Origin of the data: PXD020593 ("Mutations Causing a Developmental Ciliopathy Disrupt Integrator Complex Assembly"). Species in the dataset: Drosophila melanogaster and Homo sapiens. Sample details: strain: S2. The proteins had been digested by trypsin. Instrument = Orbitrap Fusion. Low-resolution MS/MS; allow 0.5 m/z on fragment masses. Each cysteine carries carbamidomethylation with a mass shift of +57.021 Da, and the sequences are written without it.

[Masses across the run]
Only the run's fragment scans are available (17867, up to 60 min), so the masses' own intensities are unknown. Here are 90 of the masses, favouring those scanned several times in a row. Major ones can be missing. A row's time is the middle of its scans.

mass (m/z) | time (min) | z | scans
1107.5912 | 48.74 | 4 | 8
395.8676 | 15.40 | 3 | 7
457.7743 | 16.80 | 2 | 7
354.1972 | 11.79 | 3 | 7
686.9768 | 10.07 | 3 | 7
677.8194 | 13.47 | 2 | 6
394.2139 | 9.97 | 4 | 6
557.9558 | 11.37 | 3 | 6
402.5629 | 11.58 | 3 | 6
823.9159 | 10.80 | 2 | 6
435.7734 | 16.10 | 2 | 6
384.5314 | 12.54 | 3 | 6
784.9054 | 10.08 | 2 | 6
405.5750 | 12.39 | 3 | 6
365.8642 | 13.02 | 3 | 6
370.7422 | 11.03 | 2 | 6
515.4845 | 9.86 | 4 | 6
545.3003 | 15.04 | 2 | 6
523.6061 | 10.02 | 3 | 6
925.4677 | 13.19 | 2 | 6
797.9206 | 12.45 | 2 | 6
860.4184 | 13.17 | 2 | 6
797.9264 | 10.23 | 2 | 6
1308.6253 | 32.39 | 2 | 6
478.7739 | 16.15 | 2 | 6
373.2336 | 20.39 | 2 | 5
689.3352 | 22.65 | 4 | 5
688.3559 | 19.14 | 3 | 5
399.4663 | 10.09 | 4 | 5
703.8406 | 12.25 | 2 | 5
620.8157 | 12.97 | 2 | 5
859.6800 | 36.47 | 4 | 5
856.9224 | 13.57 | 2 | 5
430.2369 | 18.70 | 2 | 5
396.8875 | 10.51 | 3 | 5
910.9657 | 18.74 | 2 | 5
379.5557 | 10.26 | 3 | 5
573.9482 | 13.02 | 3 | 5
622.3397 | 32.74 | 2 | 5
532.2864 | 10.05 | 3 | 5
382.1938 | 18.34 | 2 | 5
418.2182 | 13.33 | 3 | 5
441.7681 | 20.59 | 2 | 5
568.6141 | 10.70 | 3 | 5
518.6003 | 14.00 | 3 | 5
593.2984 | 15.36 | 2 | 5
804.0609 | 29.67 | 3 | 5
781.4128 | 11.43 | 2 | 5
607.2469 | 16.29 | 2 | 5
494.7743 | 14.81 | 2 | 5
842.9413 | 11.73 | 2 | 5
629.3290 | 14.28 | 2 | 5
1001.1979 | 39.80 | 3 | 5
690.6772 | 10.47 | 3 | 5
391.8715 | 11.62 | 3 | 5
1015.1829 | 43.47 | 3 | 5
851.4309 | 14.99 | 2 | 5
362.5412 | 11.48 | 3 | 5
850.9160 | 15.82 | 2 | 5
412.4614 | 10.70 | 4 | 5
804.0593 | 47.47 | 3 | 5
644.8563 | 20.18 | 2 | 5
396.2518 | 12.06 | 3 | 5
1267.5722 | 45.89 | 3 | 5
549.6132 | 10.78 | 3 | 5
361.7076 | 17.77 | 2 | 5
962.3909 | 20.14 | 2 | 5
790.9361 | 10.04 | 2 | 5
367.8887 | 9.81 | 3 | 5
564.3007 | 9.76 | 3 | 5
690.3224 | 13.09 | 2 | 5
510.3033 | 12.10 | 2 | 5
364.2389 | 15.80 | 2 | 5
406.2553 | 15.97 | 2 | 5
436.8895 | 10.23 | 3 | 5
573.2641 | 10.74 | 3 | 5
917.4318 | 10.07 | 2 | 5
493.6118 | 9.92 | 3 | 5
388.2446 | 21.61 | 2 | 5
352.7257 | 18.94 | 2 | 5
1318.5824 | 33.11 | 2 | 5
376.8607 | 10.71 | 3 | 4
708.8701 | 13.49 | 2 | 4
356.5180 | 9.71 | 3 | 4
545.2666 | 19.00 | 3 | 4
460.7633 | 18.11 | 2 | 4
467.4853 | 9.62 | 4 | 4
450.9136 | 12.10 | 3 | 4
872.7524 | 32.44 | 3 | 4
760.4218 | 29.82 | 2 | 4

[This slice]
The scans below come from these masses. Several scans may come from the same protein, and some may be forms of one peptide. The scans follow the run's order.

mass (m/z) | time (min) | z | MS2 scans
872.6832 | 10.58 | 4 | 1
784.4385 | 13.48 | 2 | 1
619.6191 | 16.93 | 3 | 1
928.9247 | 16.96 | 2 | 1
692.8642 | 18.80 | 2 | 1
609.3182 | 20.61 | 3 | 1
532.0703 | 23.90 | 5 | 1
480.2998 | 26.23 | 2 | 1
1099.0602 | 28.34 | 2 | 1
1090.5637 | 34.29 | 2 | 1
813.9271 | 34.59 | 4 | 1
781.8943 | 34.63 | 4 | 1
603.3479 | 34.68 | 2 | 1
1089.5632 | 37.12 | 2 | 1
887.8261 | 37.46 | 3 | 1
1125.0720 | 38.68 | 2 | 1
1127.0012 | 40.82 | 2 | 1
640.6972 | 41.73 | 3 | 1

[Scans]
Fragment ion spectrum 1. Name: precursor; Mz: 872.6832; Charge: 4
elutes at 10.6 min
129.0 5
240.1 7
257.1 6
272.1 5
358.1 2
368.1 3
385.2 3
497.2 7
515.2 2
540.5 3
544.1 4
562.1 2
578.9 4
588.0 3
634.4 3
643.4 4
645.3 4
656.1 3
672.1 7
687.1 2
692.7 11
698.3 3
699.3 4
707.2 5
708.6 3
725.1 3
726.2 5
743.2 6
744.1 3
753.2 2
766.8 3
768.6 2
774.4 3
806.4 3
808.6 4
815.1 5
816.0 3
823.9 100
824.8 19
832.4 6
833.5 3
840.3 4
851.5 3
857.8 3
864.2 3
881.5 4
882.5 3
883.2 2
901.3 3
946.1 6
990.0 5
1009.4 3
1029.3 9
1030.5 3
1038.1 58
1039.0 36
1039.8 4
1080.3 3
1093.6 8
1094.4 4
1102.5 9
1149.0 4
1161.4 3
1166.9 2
Fragment annotation: 272.1 = y_2, 497.2 = y_4, 544.1 = b_5, 672.1 = b_6, 692.7 = y_18 3+, 707.2 = b_13 2+, 743.2 = b_7, 744.1 = b_7 iso1, 832.4 = y_14 2+, 881.5 = y_7, 901.3 = b_9, 1029.3 = b_10, 1030.5 = b_10 iso1, 1038.1 = y_18 2+, 1102.5 = y_19 2+
Interpretation: N[Deamidated]GDKQQAGTQQQQPSQVQQQQAAQQQQPKPR
Conf.: 0.90
Source protein: Fragile X messenger ribonucleoprotein 1 homolog (Fmr1, Q9NFU0)

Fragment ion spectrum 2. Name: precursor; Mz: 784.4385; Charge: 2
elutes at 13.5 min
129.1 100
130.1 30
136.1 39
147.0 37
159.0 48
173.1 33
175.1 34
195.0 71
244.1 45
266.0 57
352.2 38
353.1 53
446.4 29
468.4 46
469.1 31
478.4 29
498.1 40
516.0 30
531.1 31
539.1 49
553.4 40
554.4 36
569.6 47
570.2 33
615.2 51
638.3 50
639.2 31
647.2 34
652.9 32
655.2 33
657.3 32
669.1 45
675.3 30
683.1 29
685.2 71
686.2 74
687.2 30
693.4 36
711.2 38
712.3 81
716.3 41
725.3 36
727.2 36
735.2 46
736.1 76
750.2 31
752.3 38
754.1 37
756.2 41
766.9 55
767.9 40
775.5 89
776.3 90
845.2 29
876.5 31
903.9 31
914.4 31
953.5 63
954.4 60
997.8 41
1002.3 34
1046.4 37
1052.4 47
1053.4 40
Fragment annotation: 136.1 = Imm-Y, 147.0 = y_1, 195.0 = b_2, 266.0 = b_3, 353.1 = b_4, 498.1 = b_5-H2O, 516.0 = b_5, 615.2 = b_6, 775.5 = parent-H2O 2+, 953.5 = y_10
Interpretation: GHASYVGGVALRPGVK
Conf.: 0.99
Source protein: SD09427p (U4-U6-60K, Q9VVI0)

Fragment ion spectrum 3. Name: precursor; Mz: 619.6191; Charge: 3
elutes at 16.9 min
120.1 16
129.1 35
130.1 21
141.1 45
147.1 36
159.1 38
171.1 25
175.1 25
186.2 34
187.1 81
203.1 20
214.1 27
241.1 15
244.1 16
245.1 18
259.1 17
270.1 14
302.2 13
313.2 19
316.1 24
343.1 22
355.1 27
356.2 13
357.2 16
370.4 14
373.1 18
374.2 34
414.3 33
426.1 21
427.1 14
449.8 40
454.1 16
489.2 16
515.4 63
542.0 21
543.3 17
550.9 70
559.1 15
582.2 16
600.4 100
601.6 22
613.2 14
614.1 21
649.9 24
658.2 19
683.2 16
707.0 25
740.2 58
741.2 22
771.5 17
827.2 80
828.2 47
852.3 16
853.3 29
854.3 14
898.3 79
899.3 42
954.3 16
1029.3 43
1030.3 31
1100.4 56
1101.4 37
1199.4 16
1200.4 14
Fragment annotation: 147.1 = y_1, 159.1 = y_3 2+ or a_2, 245.1 = y_5 2+, 316.1 = b_3, 374.2 = y_4, 414.3 = y_9 2+, 449.8 = y_10 2+, 489.2 = y_5, 515.4 = y_11 2+, 542.0 = b_5-NH3, 550.9 = y_12 2+, 559.1 = b_5 or b_11 2+, 600.4 = y_13 2+, 649.9 = y_14 2+, 658.2 = b_6, 683.2 = y_7, 707.0 = y_15 2+, 740.2 = y_8, 741.2 = y_8 iso1, 771.5 = y_16 2+, 827.2 = y_9, 898.3 = y_10, 899.3 = y_10 iso1, 1029.3 = y_11, 1100.4 = y_12, 1101.4 = y_12 iso1, 1199.4 = y_13, 1200.4 = y_13 iso1
Interpretation: ADEENVVAMASGGHDGAVK
Conf.: 0.99
Source protein: SD09427p (U4-U6-60K, Q9VVI0)

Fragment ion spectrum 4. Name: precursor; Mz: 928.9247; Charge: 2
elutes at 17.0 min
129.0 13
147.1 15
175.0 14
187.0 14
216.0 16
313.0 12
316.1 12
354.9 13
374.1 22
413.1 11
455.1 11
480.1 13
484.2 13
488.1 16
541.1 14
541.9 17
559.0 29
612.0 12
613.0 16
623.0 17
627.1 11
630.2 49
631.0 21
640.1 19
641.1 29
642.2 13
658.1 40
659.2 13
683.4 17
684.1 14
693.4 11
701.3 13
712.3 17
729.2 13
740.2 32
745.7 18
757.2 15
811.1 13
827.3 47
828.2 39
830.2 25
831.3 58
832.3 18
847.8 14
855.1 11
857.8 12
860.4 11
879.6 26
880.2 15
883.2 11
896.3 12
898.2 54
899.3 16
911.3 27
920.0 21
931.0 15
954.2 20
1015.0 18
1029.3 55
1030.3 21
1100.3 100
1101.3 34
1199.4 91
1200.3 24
The same neutral mass as scan 3, in a different charge state and at about the same time. The peaks in common include that scan's y_1, y_4, y_8, y_9, y_10, y_11, y_12 and y_13.
Fragment annotation: 129.0 = y_1-H2O, 147.1 = y_1, 187.0 = b_2, 316.1 = b_3, 374.1 = y_4, 541.1 = b_5-H2O, 541.9 = b_5-NH3, 559.0 = b_5, 630.2 = a_6, 640.1 = b_6-H2O, 641.1 = b_6-NH3, 642.2 = b_6-NH3 iso1, 658.1 = b_6, 659.2 = b_6 iso1, 729.2 = a_7, 740.2 = y_8, 757.2 = b_7, 811.1 = b_8-NH3, 827.3 = y_9, 880.2 = y_10-H2O, 898.2 = y_10, 899.3 = y_10 iso1, 920.0 = parent-H2O 2+, 1029.3 = y_11, 1100.3 = y_12, 1101.3 = y_12 iso1, 1199.4 = y_13, 1200.3 = y_13 iso1
Interpretation: ADEENVVAMASGGHDGAVK
Conf.: 0.99
Source protein: SD09427p (U4-U6-60K, Q9VVI0)

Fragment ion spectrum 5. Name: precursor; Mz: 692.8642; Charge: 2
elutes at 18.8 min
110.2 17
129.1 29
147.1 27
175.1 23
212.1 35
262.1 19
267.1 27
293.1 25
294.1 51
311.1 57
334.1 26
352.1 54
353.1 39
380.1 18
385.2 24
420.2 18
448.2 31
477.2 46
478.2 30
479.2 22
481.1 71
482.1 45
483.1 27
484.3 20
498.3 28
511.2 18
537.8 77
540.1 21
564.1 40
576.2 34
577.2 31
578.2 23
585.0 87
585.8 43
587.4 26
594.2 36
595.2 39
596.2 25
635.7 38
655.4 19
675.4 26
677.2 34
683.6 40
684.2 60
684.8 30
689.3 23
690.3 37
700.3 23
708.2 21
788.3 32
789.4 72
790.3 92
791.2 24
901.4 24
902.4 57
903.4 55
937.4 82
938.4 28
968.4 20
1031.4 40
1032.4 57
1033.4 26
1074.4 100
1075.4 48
Fragment annotation: 129.1 = y_1-H2O, 147.1 = y_1, 212.1 = b_2, 262.1 = y_2, 293.1 = b_3-H2O, 311.1 = b_3, 420.2 = a_4, 448.2 = b_4, 477.2 = y_4, 537.8 = y_9 2+, 564.1 = y_5, 587.4 = y_10 2+, 595.2 = b_5, 635.7 = y_11 2+, 677.2 = y_6, 683.6 = parent-H2O 2+, 690.3 = b_6-H2O, 708.2 = b_6, 790.3 = y_7, 791.2 = y_7 iso1, 937.4 = y_8, 938.4 = y_8 iso1, 1074.4 = y_9, 1075.4 = y_9 iso1
Interpretation: NPVHFLLSTNDK
Conf.: 0.99
Source protein: Protein phosphatase PP2A 55 kDa regulatory subunit (tws, P36872)

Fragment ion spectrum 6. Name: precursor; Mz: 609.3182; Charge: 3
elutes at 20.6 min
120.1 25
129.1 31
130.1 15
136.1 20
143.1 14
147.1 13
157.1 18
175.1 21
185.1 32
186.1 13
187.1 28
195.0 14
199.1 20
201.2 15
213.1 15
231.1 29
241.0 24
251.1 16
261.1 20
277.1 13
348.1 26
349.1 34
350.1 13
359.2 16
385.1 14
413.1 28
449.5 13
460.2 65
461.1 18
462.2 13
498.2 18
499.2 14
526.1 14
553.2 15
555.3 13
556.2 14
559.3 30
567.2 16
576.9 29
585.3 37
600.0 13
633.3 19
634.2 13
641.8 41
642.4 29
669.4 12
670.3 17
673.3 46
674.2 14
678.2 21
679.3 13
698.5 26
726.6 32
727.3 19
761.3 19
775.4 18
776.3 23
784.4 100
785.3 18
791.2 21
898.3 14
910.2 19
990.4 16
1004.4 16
Fragment annotation: 175.1 = y_1, 241.0 = b_2-H2O, 359.2 = y_3, 413.1 = b_4-H2O, 460.2 = y_4, 461.1 = y_4 iso1, 526.1 = b_5-H2O, 559.3 = y_5, 585.3 = y_10 2+, 641.8 = y_11 2+, 673.3 = y_6, 674.2 = y_6 iso1, 698.5 = y_12 2+, 726.6 = y_13 2+, 784.4 = y_14 2+, 898.3 = y_8
Interpretation: EEN[Deamidated]GLIRDPQNVTALR
Conf.: 0.95
Source protein: Protein phosphatase PP2A 55 kDa regulatory subunit (tws, P36872)

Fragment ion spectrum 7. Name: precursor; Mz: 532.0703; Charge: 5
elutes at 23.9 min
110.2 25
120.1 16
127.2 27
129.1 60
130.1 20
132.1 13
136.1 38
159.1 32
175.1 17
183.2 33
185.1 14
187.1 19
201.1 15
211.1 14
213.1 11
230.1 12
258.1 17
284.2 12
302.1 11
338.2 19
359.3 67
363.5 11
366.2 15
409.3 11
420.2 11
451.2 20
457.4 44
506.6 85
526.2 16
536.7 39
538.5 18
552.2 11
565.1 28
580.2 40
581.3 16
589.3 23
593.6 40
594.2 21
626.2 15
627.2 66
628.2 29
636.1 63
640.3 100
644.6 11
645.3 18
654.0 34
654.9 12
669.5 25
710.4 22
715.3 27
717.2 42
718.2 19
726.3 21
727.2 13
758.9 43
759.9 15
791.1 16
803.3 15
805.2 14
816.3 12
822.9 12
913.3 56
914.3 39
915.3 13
Fragment annotation: 136.1 = Imm-Y, 159.1 = Imm-W, 175.1 = y_1, 258.1 = a_2, 359.3 = y_5 2+, 451.2 = y_3, 457.4 = y_7 2+, 506.6 = b_8 2+ or y_12 3+, 580.2 = y_4, 581.3 = y_4 iso1, 589.3 = y_9 2+, 654.0 = y_10 2+, 669.5 = y_16 3+, 710.4 = y_11 2+, 715.3 = y_17 3+, 717.2 = y_5, 718.2 = y_5 iso1, 758.9 = y_12 2+, 791.1 = b_13 2+ or y_19 3+, 816.3 = y_6, 822.9 = y_13 2+, 913.3 = y_7, 914.3 = y_7 iso1
Interpretation: VWDLHMETKPIETYPVHEYLR
Conf.: 0.99
Source protein: Protein phosphatase PP2A 55 kDa regulatory subunit (tws, P36872)

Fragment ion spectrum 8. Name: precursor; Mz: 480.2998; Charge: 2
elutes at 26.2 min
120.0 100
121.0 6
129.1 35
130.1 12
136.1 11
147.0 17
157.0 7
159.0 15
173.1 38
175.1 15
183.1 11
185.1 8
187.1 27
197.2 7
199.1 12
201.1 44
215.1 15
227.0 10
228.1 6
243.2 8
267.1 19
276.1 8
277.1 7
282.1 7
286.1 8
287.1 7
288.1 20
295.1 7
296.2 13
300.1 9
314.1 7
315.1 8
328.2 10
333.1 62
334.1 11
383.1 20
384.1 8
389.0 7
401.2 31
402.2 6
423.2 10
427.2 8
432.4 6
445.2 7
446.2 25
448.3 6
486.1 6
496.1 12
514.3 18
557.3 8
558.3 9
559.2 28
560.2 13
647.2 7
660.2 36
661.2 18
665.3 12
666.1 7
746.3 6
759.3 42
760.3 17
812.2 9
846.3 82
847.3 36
Fragment annotation: 129.1 = y_1-H2O, 147.0 = y_1, 159.0 = Imm-W, 173.1 = a_2, 183.1 = b_2-H2O, 201.1 = b_2, 282.1 = b_3-H2O, 300.1 = b_3, 315.1 = y_2-H2O, 333.1 = y_2, 383.1 = b_4-H2O, 401.2 = b_4, 402.2 = b_4 iso1, 446.2 = y_3, 496.1 = b_5-H2O, 514.3 = b_5, 559.2 = y_4, 560.2 = y_4 iso1, 660.2 = y_5, 661.2 = y_5 iso1, 759.3 = y_6, 760.3 = y_6 iso1, 846.3 = y_7, 847.3 = y_7 iso1
Interpretation: ISVTLIWK
Conf.: 0.99
Source protein: Probable aminoacyl tRNA synthase complex-interacting multifunctional protein 2 (AIMP2, Q9VUR3)

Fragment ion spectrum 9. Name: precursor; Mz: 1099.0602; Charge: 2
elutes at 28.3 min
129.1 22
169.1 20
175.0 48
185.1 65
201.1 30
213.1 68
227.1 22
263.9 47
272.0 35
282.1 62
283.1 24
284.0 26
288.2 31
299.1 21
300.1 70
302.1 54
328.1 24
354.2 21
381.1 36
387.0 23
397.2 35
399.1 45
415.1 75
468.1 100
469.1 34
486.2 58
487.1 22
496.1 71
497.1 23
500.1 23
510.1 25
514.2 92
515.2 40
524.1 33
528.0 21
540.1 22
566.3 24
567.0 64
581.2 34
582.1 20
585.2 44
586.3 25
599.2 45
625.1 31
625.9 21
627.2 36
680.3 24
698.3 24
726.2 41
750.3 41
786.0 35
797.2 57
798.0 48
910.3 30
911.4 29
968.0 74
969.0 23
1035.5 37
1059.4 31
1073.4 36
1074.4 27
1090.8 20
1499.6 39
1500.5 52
Fragment annotation: 175.0 = y_1, 185.1 = a_2, 213.1 = b_2, 272.0 = a_3, 282.1 = b_3-H2O, 300.1 = b_3, 381.1 = b_4-H2O, 399.1 = b_4, 486.2 = a_5, 496.1 = b_5-H2O, 497.1 = b_5-H2O iso1, 514.2 = b_5, 515.2 = b_5 iso1, 524.1 = y_4, 625.1 = y_5, 627.2 = b_6, 680.3 = b_7-H2O, 698.3 = b_7, 726.2 = y_6, 750.3 = y_13 2+, 786.0 = y_14 2+, 797.2 = y_7, 910.3 = y_8, 1073.4 = y_9, 1074.4 = y_9 iso1, 1499.6 = y_13
Interpretation: VISVDIAPNSQYIATTSFDR
Conf.: 0.99
Source protein: SD09427p (U4-U6-60K, Q9VVI0)

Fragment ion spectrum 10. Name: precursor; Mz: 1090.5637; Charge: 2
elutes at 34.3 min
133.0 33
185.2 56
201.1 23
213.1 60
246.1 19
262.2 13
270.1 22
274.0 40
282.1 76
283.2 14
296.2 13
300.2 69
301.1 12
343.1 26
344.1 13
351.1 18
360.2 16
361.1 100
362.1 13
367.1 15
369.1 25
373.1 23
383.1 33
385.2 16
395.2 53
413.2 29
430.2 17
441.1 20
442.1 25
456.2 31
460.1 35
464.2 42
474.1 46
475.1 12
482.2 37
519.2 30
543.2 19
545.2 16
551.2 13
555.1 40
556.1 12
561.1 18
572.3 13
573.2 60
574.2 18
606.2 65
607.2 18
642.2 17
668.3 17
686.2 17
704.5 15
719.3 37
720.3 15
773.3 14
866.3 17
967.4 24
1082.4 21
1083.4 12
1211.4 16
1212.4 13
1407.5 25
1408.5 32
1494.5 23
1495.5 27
Fragment annotation: 185.2 = a_2, 213.1 = b_2, 262.2 = y_2, 282.1 = b_3-H2O, 300.2 = b_3, 385.2 = a_4, 395.2 = b_4-H2O, 413.2 = b_4, 519.2 = y_5, 545.2 = a_5, 573.2 = b_5, 574.2 = b_5 iso1, 606.2 = y_6, 607.2 = y_6 iso1, 668.3 = b_6-H2O, 686.2 = b_6, 704.5 = y_13 2+, 719.3 = y_7, 720.3 = y_7 iso1, 773.3 = b_7, 866.3 = y_8, 967.4 = y_9, 1082.4 = y_10, 1083.4 = y_10 iso1, 1211.4 = y_11, 1212.4 = y_11 iso1, 1407.5 = y_13, 1494.5 = y_14
Interpretation: VISLCISPVEDTFLSGSLDK
Conf.: 0.99
Source protein: WD repeat-containing protein 82 (Wdr82, Q9VLN1)

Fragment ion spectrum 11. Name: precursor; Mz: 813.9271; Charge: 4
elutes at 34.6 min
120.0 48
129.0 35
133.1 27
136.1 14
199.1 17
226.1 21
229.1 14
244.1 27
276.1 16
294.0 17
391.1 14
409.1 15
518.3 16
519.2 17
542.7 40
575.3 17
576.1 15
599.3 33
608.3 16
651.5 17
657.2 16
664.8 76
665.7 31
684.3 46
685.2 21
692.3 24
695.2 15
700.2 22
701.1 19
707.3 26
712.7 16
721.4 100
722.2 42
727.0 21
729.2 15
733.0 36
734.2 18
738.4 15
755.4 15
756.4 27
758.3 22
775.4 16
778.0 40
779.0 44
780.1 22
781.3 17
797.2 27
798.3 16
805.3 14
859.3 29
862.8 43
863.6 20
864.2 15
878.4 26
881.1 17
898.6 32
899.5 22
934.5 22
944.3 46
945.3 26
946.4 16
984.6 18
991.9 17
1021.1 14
Fragment annotation: 120.0 = Imm-F, 276.1 = y_2-H2O, 294.0 = y_2, 409.1 = y_3, 542.7 = b_14 3+, 599.3 = b_16 3+, 664.8 = b_11 2+, 684.3 = y_5, 685.2 = y_5 iso1, 721.4 = b_12 2+, 729.2 = y_12 2+, 778.0 = b_13 2+, 797.2 = y_6, 798.3 = y_6 iso1, 859.3 = b_7, 862.8 = b_15 2+, 898.6 = b_16 2+, 944.3 = y_7, 945.3 = y_7 iso1, 984.6 = b_18 2+
Interpretation: ILHTAWHPEENIIAVAATNNLFIFQDKF
Conf.: 0.99
Source protein: Protein phosphatase PP2A 55 kDa regulatory subunit (tws, P36872)

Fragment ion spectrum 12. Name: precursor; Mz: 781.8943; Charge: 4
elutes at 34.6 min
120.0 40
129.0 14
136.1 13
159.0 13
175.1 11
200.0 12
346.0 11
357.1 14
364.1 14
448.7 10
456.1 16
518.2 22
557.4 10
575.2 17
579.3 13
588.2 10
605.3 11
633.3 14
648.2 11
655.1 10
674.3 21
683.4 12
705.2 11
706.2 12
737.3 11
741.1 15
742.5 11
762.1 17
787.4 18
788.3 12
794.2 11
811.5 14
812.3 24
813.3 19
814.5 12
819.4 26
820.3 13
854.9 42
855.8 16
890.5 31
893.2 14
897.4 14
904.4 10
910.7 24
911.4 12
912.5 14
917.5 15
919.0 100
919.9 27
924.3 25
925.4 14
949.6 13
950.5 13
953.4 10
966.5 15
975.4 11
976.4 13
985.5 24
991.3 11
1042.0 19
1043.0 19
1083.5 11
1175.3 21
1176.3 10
Fragment annotation: 120.0 = Imm-F, 175.1 = y_1, 357.1 = b_6 2+, 575.2 = y_5, 648.2 = y_11 2+, 674.3 = y_6, 762.1 = y_13 2+, 787.4 = y_7, 812.3 = b_7, 819.4 = y_14 2+, 854.9 = y_15 2+, 890.5 = y_16 2+, 919.0 = y_17 2+, 975.4 = y_18 2+, 1083.5 = y_20 2+
Interpretation: LHSNCTVFTDLGAADLNEELHLVAVVMR
Conf.: 0.99
Source protein: Sponge, isoform E (spg, Q9VAS8)

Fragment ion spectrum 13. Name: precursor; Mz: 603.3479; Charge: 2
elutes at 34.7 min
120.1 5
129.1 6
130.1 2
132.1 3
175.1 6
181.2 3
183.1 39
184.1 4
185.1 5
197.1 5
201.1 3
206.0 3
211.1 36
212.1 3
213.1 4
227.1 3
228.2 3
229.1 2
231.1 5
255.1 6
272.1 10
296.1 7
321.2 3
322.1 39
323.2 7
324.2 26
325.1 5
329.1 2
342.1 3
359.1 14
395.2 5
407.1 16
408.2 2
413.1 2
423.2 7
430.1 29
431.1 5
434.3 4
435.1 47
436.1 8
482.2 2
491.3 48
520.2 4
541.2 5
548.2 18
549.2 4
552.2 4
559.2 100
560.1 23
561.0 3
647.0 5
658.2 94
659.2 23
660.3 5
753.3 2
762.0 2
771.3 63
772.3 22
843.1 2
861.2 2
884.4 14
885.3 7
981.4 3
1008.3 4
Fragment annotation: 175.1 = y_1, 197.1 = a_2, 255.1 = y_2-NH3, 272.1 = y_2, 322.1 = b_3, 342.1 = y_3-NH3, 359.1 = y_3, 407.1 = a_4, 413.1 = y_4-NH3, 430.1 = y_4, 431.1 = y_4 iso1, 435.1 = b_4, 436.1 = b_4 iso1, 491.3 = y_9 2+, 541.2 = y_5-H2O, 548.2 = b_5, 549.2 = b_5 iso1, 559.2 = y_5, 560.1 = y_5 iso1, 658.2 = y_6, 659.2 = y_6 iso1, 753.3 = y_7-H2O, 771.3 = y_7, 772.3 = y_7 iso1, 884.4 = y_8, 885.3 = y_8 iso1, 981.4 = y_9
Interpretation: [Gln->pyro-Glu]-QIPLLVEASPR
Conf.: 0.99
Source protein: Protein phosphatase PP2A 55 kDa regulatory subunit (tws, P36872)

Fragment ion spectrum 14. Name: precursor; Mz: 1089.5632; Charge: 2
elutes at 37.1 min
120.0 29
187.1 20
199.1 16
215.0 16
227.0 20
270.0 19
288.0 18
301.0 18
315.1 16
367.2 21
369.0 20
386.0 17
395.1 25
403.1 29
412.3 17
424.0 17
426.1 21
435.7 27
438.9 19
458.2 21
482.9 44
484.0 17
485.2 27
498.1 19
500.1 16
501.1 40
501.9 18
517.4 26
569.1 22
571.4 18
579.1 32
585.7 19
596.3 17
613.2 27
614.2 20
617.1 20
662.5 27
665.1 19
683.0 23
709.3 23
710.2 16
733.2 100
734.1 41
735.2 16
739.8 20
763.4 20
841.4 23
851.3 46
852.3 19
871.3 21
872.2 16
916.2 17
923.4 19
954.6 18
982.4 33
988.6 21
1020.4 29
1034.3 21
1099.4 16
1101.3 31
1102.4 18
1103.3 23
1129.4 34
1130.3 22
Fragment annotation: nothing assigned
Interpretation: unidentified

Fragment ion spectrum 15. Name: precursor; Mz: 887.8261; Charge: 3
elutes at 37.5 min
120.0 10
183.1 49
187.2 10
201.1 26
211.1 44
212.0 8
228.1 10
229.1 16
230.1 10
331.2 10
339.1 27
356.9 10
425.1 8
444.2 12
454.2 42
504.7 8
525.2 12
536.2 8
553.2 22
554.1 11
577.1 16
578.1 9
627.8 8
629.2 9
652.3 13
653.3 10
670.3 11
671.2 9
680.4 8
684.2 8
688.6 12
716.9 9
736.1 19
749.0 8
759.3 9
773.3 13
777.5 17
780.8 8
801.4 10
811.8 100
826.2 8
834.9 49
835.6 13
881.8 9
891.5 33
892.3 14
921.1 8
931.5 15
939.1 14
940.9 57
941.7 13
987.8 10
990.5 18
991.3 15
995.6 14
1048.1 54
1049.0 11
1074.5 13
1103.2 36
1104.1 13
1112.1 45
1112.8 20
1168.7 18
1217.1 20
Fragment annotation: 120.0 = Imm-F, 201.1 = a_2, 211.1 = b_2-H2O, 229.1 = b_2, 331.2 = y_3, 444.2 = y_4, 627.8 = y_17 3+, 652.3 = b_12 2+, 680.4 = y_12 2+, 777.5 = y_14 2+, 811.8 = y_22 3+, 834.9 = y_15 2+, 891.5 = y_16 2+, 940.9 = y_17 2+, 990.5 = y_18 2+, 1048.1 = y_19 2+, 1103.2 = y_20-H2O 2+, 1112.1 = y_20 2+, 1168.7 = y_21 2+, 1217.1 = y_22 2+
Interpretation: EVPLQDVVIN[Deamidated]GHPNFIPYALLALK
Conf.: 0.98
Source protein: Probable aminoacyl tRNA synthase complex-interacting multifunctional protein 2 (AIMP2, Q9VUR3)

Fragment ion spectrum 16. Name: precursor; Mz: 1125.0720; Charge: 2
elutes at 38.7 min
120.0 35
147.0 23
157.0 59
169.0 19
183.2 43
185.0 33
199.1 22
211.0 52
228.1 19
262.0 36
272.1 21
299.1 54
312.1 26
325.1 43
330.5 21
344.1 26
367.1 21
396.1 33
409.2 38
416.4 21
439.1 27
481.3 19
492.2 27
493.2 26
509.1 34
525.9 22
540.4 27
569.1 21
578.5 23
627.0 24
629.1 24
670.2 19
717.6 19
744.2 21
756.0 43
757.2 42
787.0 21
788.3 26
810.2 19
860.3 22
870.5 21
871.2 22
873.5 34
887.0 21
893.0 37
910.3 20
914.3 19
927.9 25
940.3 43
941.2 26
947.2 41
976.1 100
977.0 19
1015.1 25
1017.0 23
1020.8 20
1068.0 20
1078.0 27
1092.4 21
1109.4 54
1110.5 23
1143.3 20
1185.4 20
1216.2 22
Fragment annotation: 120.0 = Imm-F, 147.0 = y_1, 157.0 = a_2, 185.0 = b_2, 262.0 = y_2, 299.1 = b_3, 396.1 = b_4, 409.2 = y_3, 481.3 = a_5, 492.2 = b_5-NH3, 509.1 = b_5, 940.3 = y_8, 941.2 = y_8 iso1, 976.1 = y_17 2+
Interpretation: AINPLLDDDDQVALSFIFDK
Conf.: 0.99
Source protein: Transcription initiation factor TFIID subunit 1 (Taf1, P51123)

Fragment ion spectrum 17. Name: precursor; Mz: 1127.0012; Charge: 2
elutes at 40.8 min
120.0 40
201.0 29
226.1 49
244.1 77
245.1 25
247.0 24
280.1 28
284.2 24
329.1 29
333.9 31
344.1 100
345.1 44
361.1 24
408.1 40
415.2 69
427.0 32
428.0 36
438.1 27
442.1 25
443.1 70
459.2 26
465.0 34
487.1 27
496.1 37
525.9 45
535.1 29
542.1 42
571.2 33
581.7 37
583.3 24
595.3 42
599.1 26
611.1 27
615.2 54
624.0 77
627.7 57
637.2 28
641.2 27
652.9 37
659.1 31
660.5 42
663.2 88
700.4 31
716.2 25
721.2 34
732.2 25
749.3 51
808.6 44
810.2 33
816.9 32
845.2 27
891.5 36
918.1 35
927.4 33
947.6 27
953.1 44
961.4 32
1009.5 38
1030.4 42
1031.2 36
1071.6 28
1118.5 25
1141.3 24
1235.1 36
Fragment annotation: nothing assigned
Interpretation: no confident match

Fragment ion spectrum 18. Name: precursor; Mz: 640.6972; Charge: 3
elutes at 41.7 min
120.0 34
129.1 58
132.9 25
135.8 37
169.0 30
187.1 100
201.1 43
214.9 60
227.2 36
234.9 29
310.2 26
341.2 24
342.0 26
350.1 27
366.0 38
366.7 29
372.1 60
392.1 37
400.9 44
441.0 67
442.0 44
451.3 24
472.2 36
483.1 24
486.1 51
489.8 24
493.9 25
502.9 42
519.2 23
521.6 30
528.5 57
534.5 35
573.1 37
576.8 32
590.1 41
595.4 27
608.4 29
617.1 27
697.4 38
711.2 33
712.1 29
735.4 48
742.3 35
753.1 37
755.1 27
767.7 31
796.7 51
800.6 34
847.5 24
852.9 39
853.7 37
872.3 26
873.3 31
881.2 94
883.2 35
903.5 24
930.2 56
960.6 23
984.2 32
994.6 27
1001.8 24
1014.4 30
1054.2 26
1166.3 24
Fragment annotation: nothing assigned
Interpretation: unassigned

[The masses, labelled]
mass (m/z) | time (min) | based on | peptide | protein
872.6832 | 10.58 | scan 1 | N[Deamidated]GDKQQAGTQQQQPSQVQQQQAAQQQQPKPR | Fmr1
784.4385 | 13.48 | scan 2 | GHASYVGGVALRPGVK | U4-U6-60K
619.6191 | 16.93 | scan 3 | ADEENVVAMASGGHDGAVK | U4-U6-60K
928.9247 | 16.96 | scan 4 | ADEENVVAMASGGHDGAVK | U4-U6-60K
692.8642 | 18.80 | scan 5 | NPVHFLLSTNDK | tws
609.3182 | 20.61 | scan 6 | EEN[Deamidated]GLIRDPQNVTALR | tws
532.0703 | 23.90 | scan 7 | VWDLHMETKPIETYPVHEYLR | tws
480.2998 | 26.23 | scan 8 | ISVTLIWK | AIMP2
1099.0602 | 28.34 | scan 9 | VISVDIAPNSQYIATTSFDR | U4-U6-60K
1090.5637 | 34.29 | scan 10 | VISLCISPVEDTFLSGSLDK | Wdr82
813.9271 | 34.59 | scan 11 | ILHTAWHPEENIIAVAATNNLFIFQDKF | tws
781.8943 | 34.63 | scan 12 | LHSNCTVFTDLGAADLNEELHLVAVVMR | spg
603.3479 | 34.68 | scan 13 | [Gln->pyro-Glu]-QIPLLVEASPR | tws
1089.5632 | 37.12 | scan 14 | unknown | -
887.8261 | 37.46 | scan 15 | EVPLQDVVIN[Deamidated]GHPNFIPYALLALK | AIMP2
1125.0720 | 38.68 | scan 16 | AINPLLDDDDQVALSFIFDK | Taf1
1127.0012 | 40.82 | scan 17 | unknown | -
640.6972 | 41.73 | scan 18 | unknown | -

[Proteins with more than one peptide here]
- Scans 2, 3, 4 and 9: 3 peptides of SD09427p (U4-U6-60K, Q9VVI0). These scans cover residues 301-335 and 525-544 of its 553 residues.
- Scans 5, 6, 7, 11 and 13: 5 peptides of Protein phosphatase PP2A 55 kDa regulatory subunit (tws, P36872). These scans cover residues 159-170, 191-206, 212-222, 363-383 and 472-499 of its 499 residues.
- Scans 8 and 15: 2 peptides of Probable aminoacyl tRNA synthase complex-interacting multifunctional protein 2 (AIMP2, Q9VUR3). These scans cover residues 133-156 and 201-208 of its 334 residues.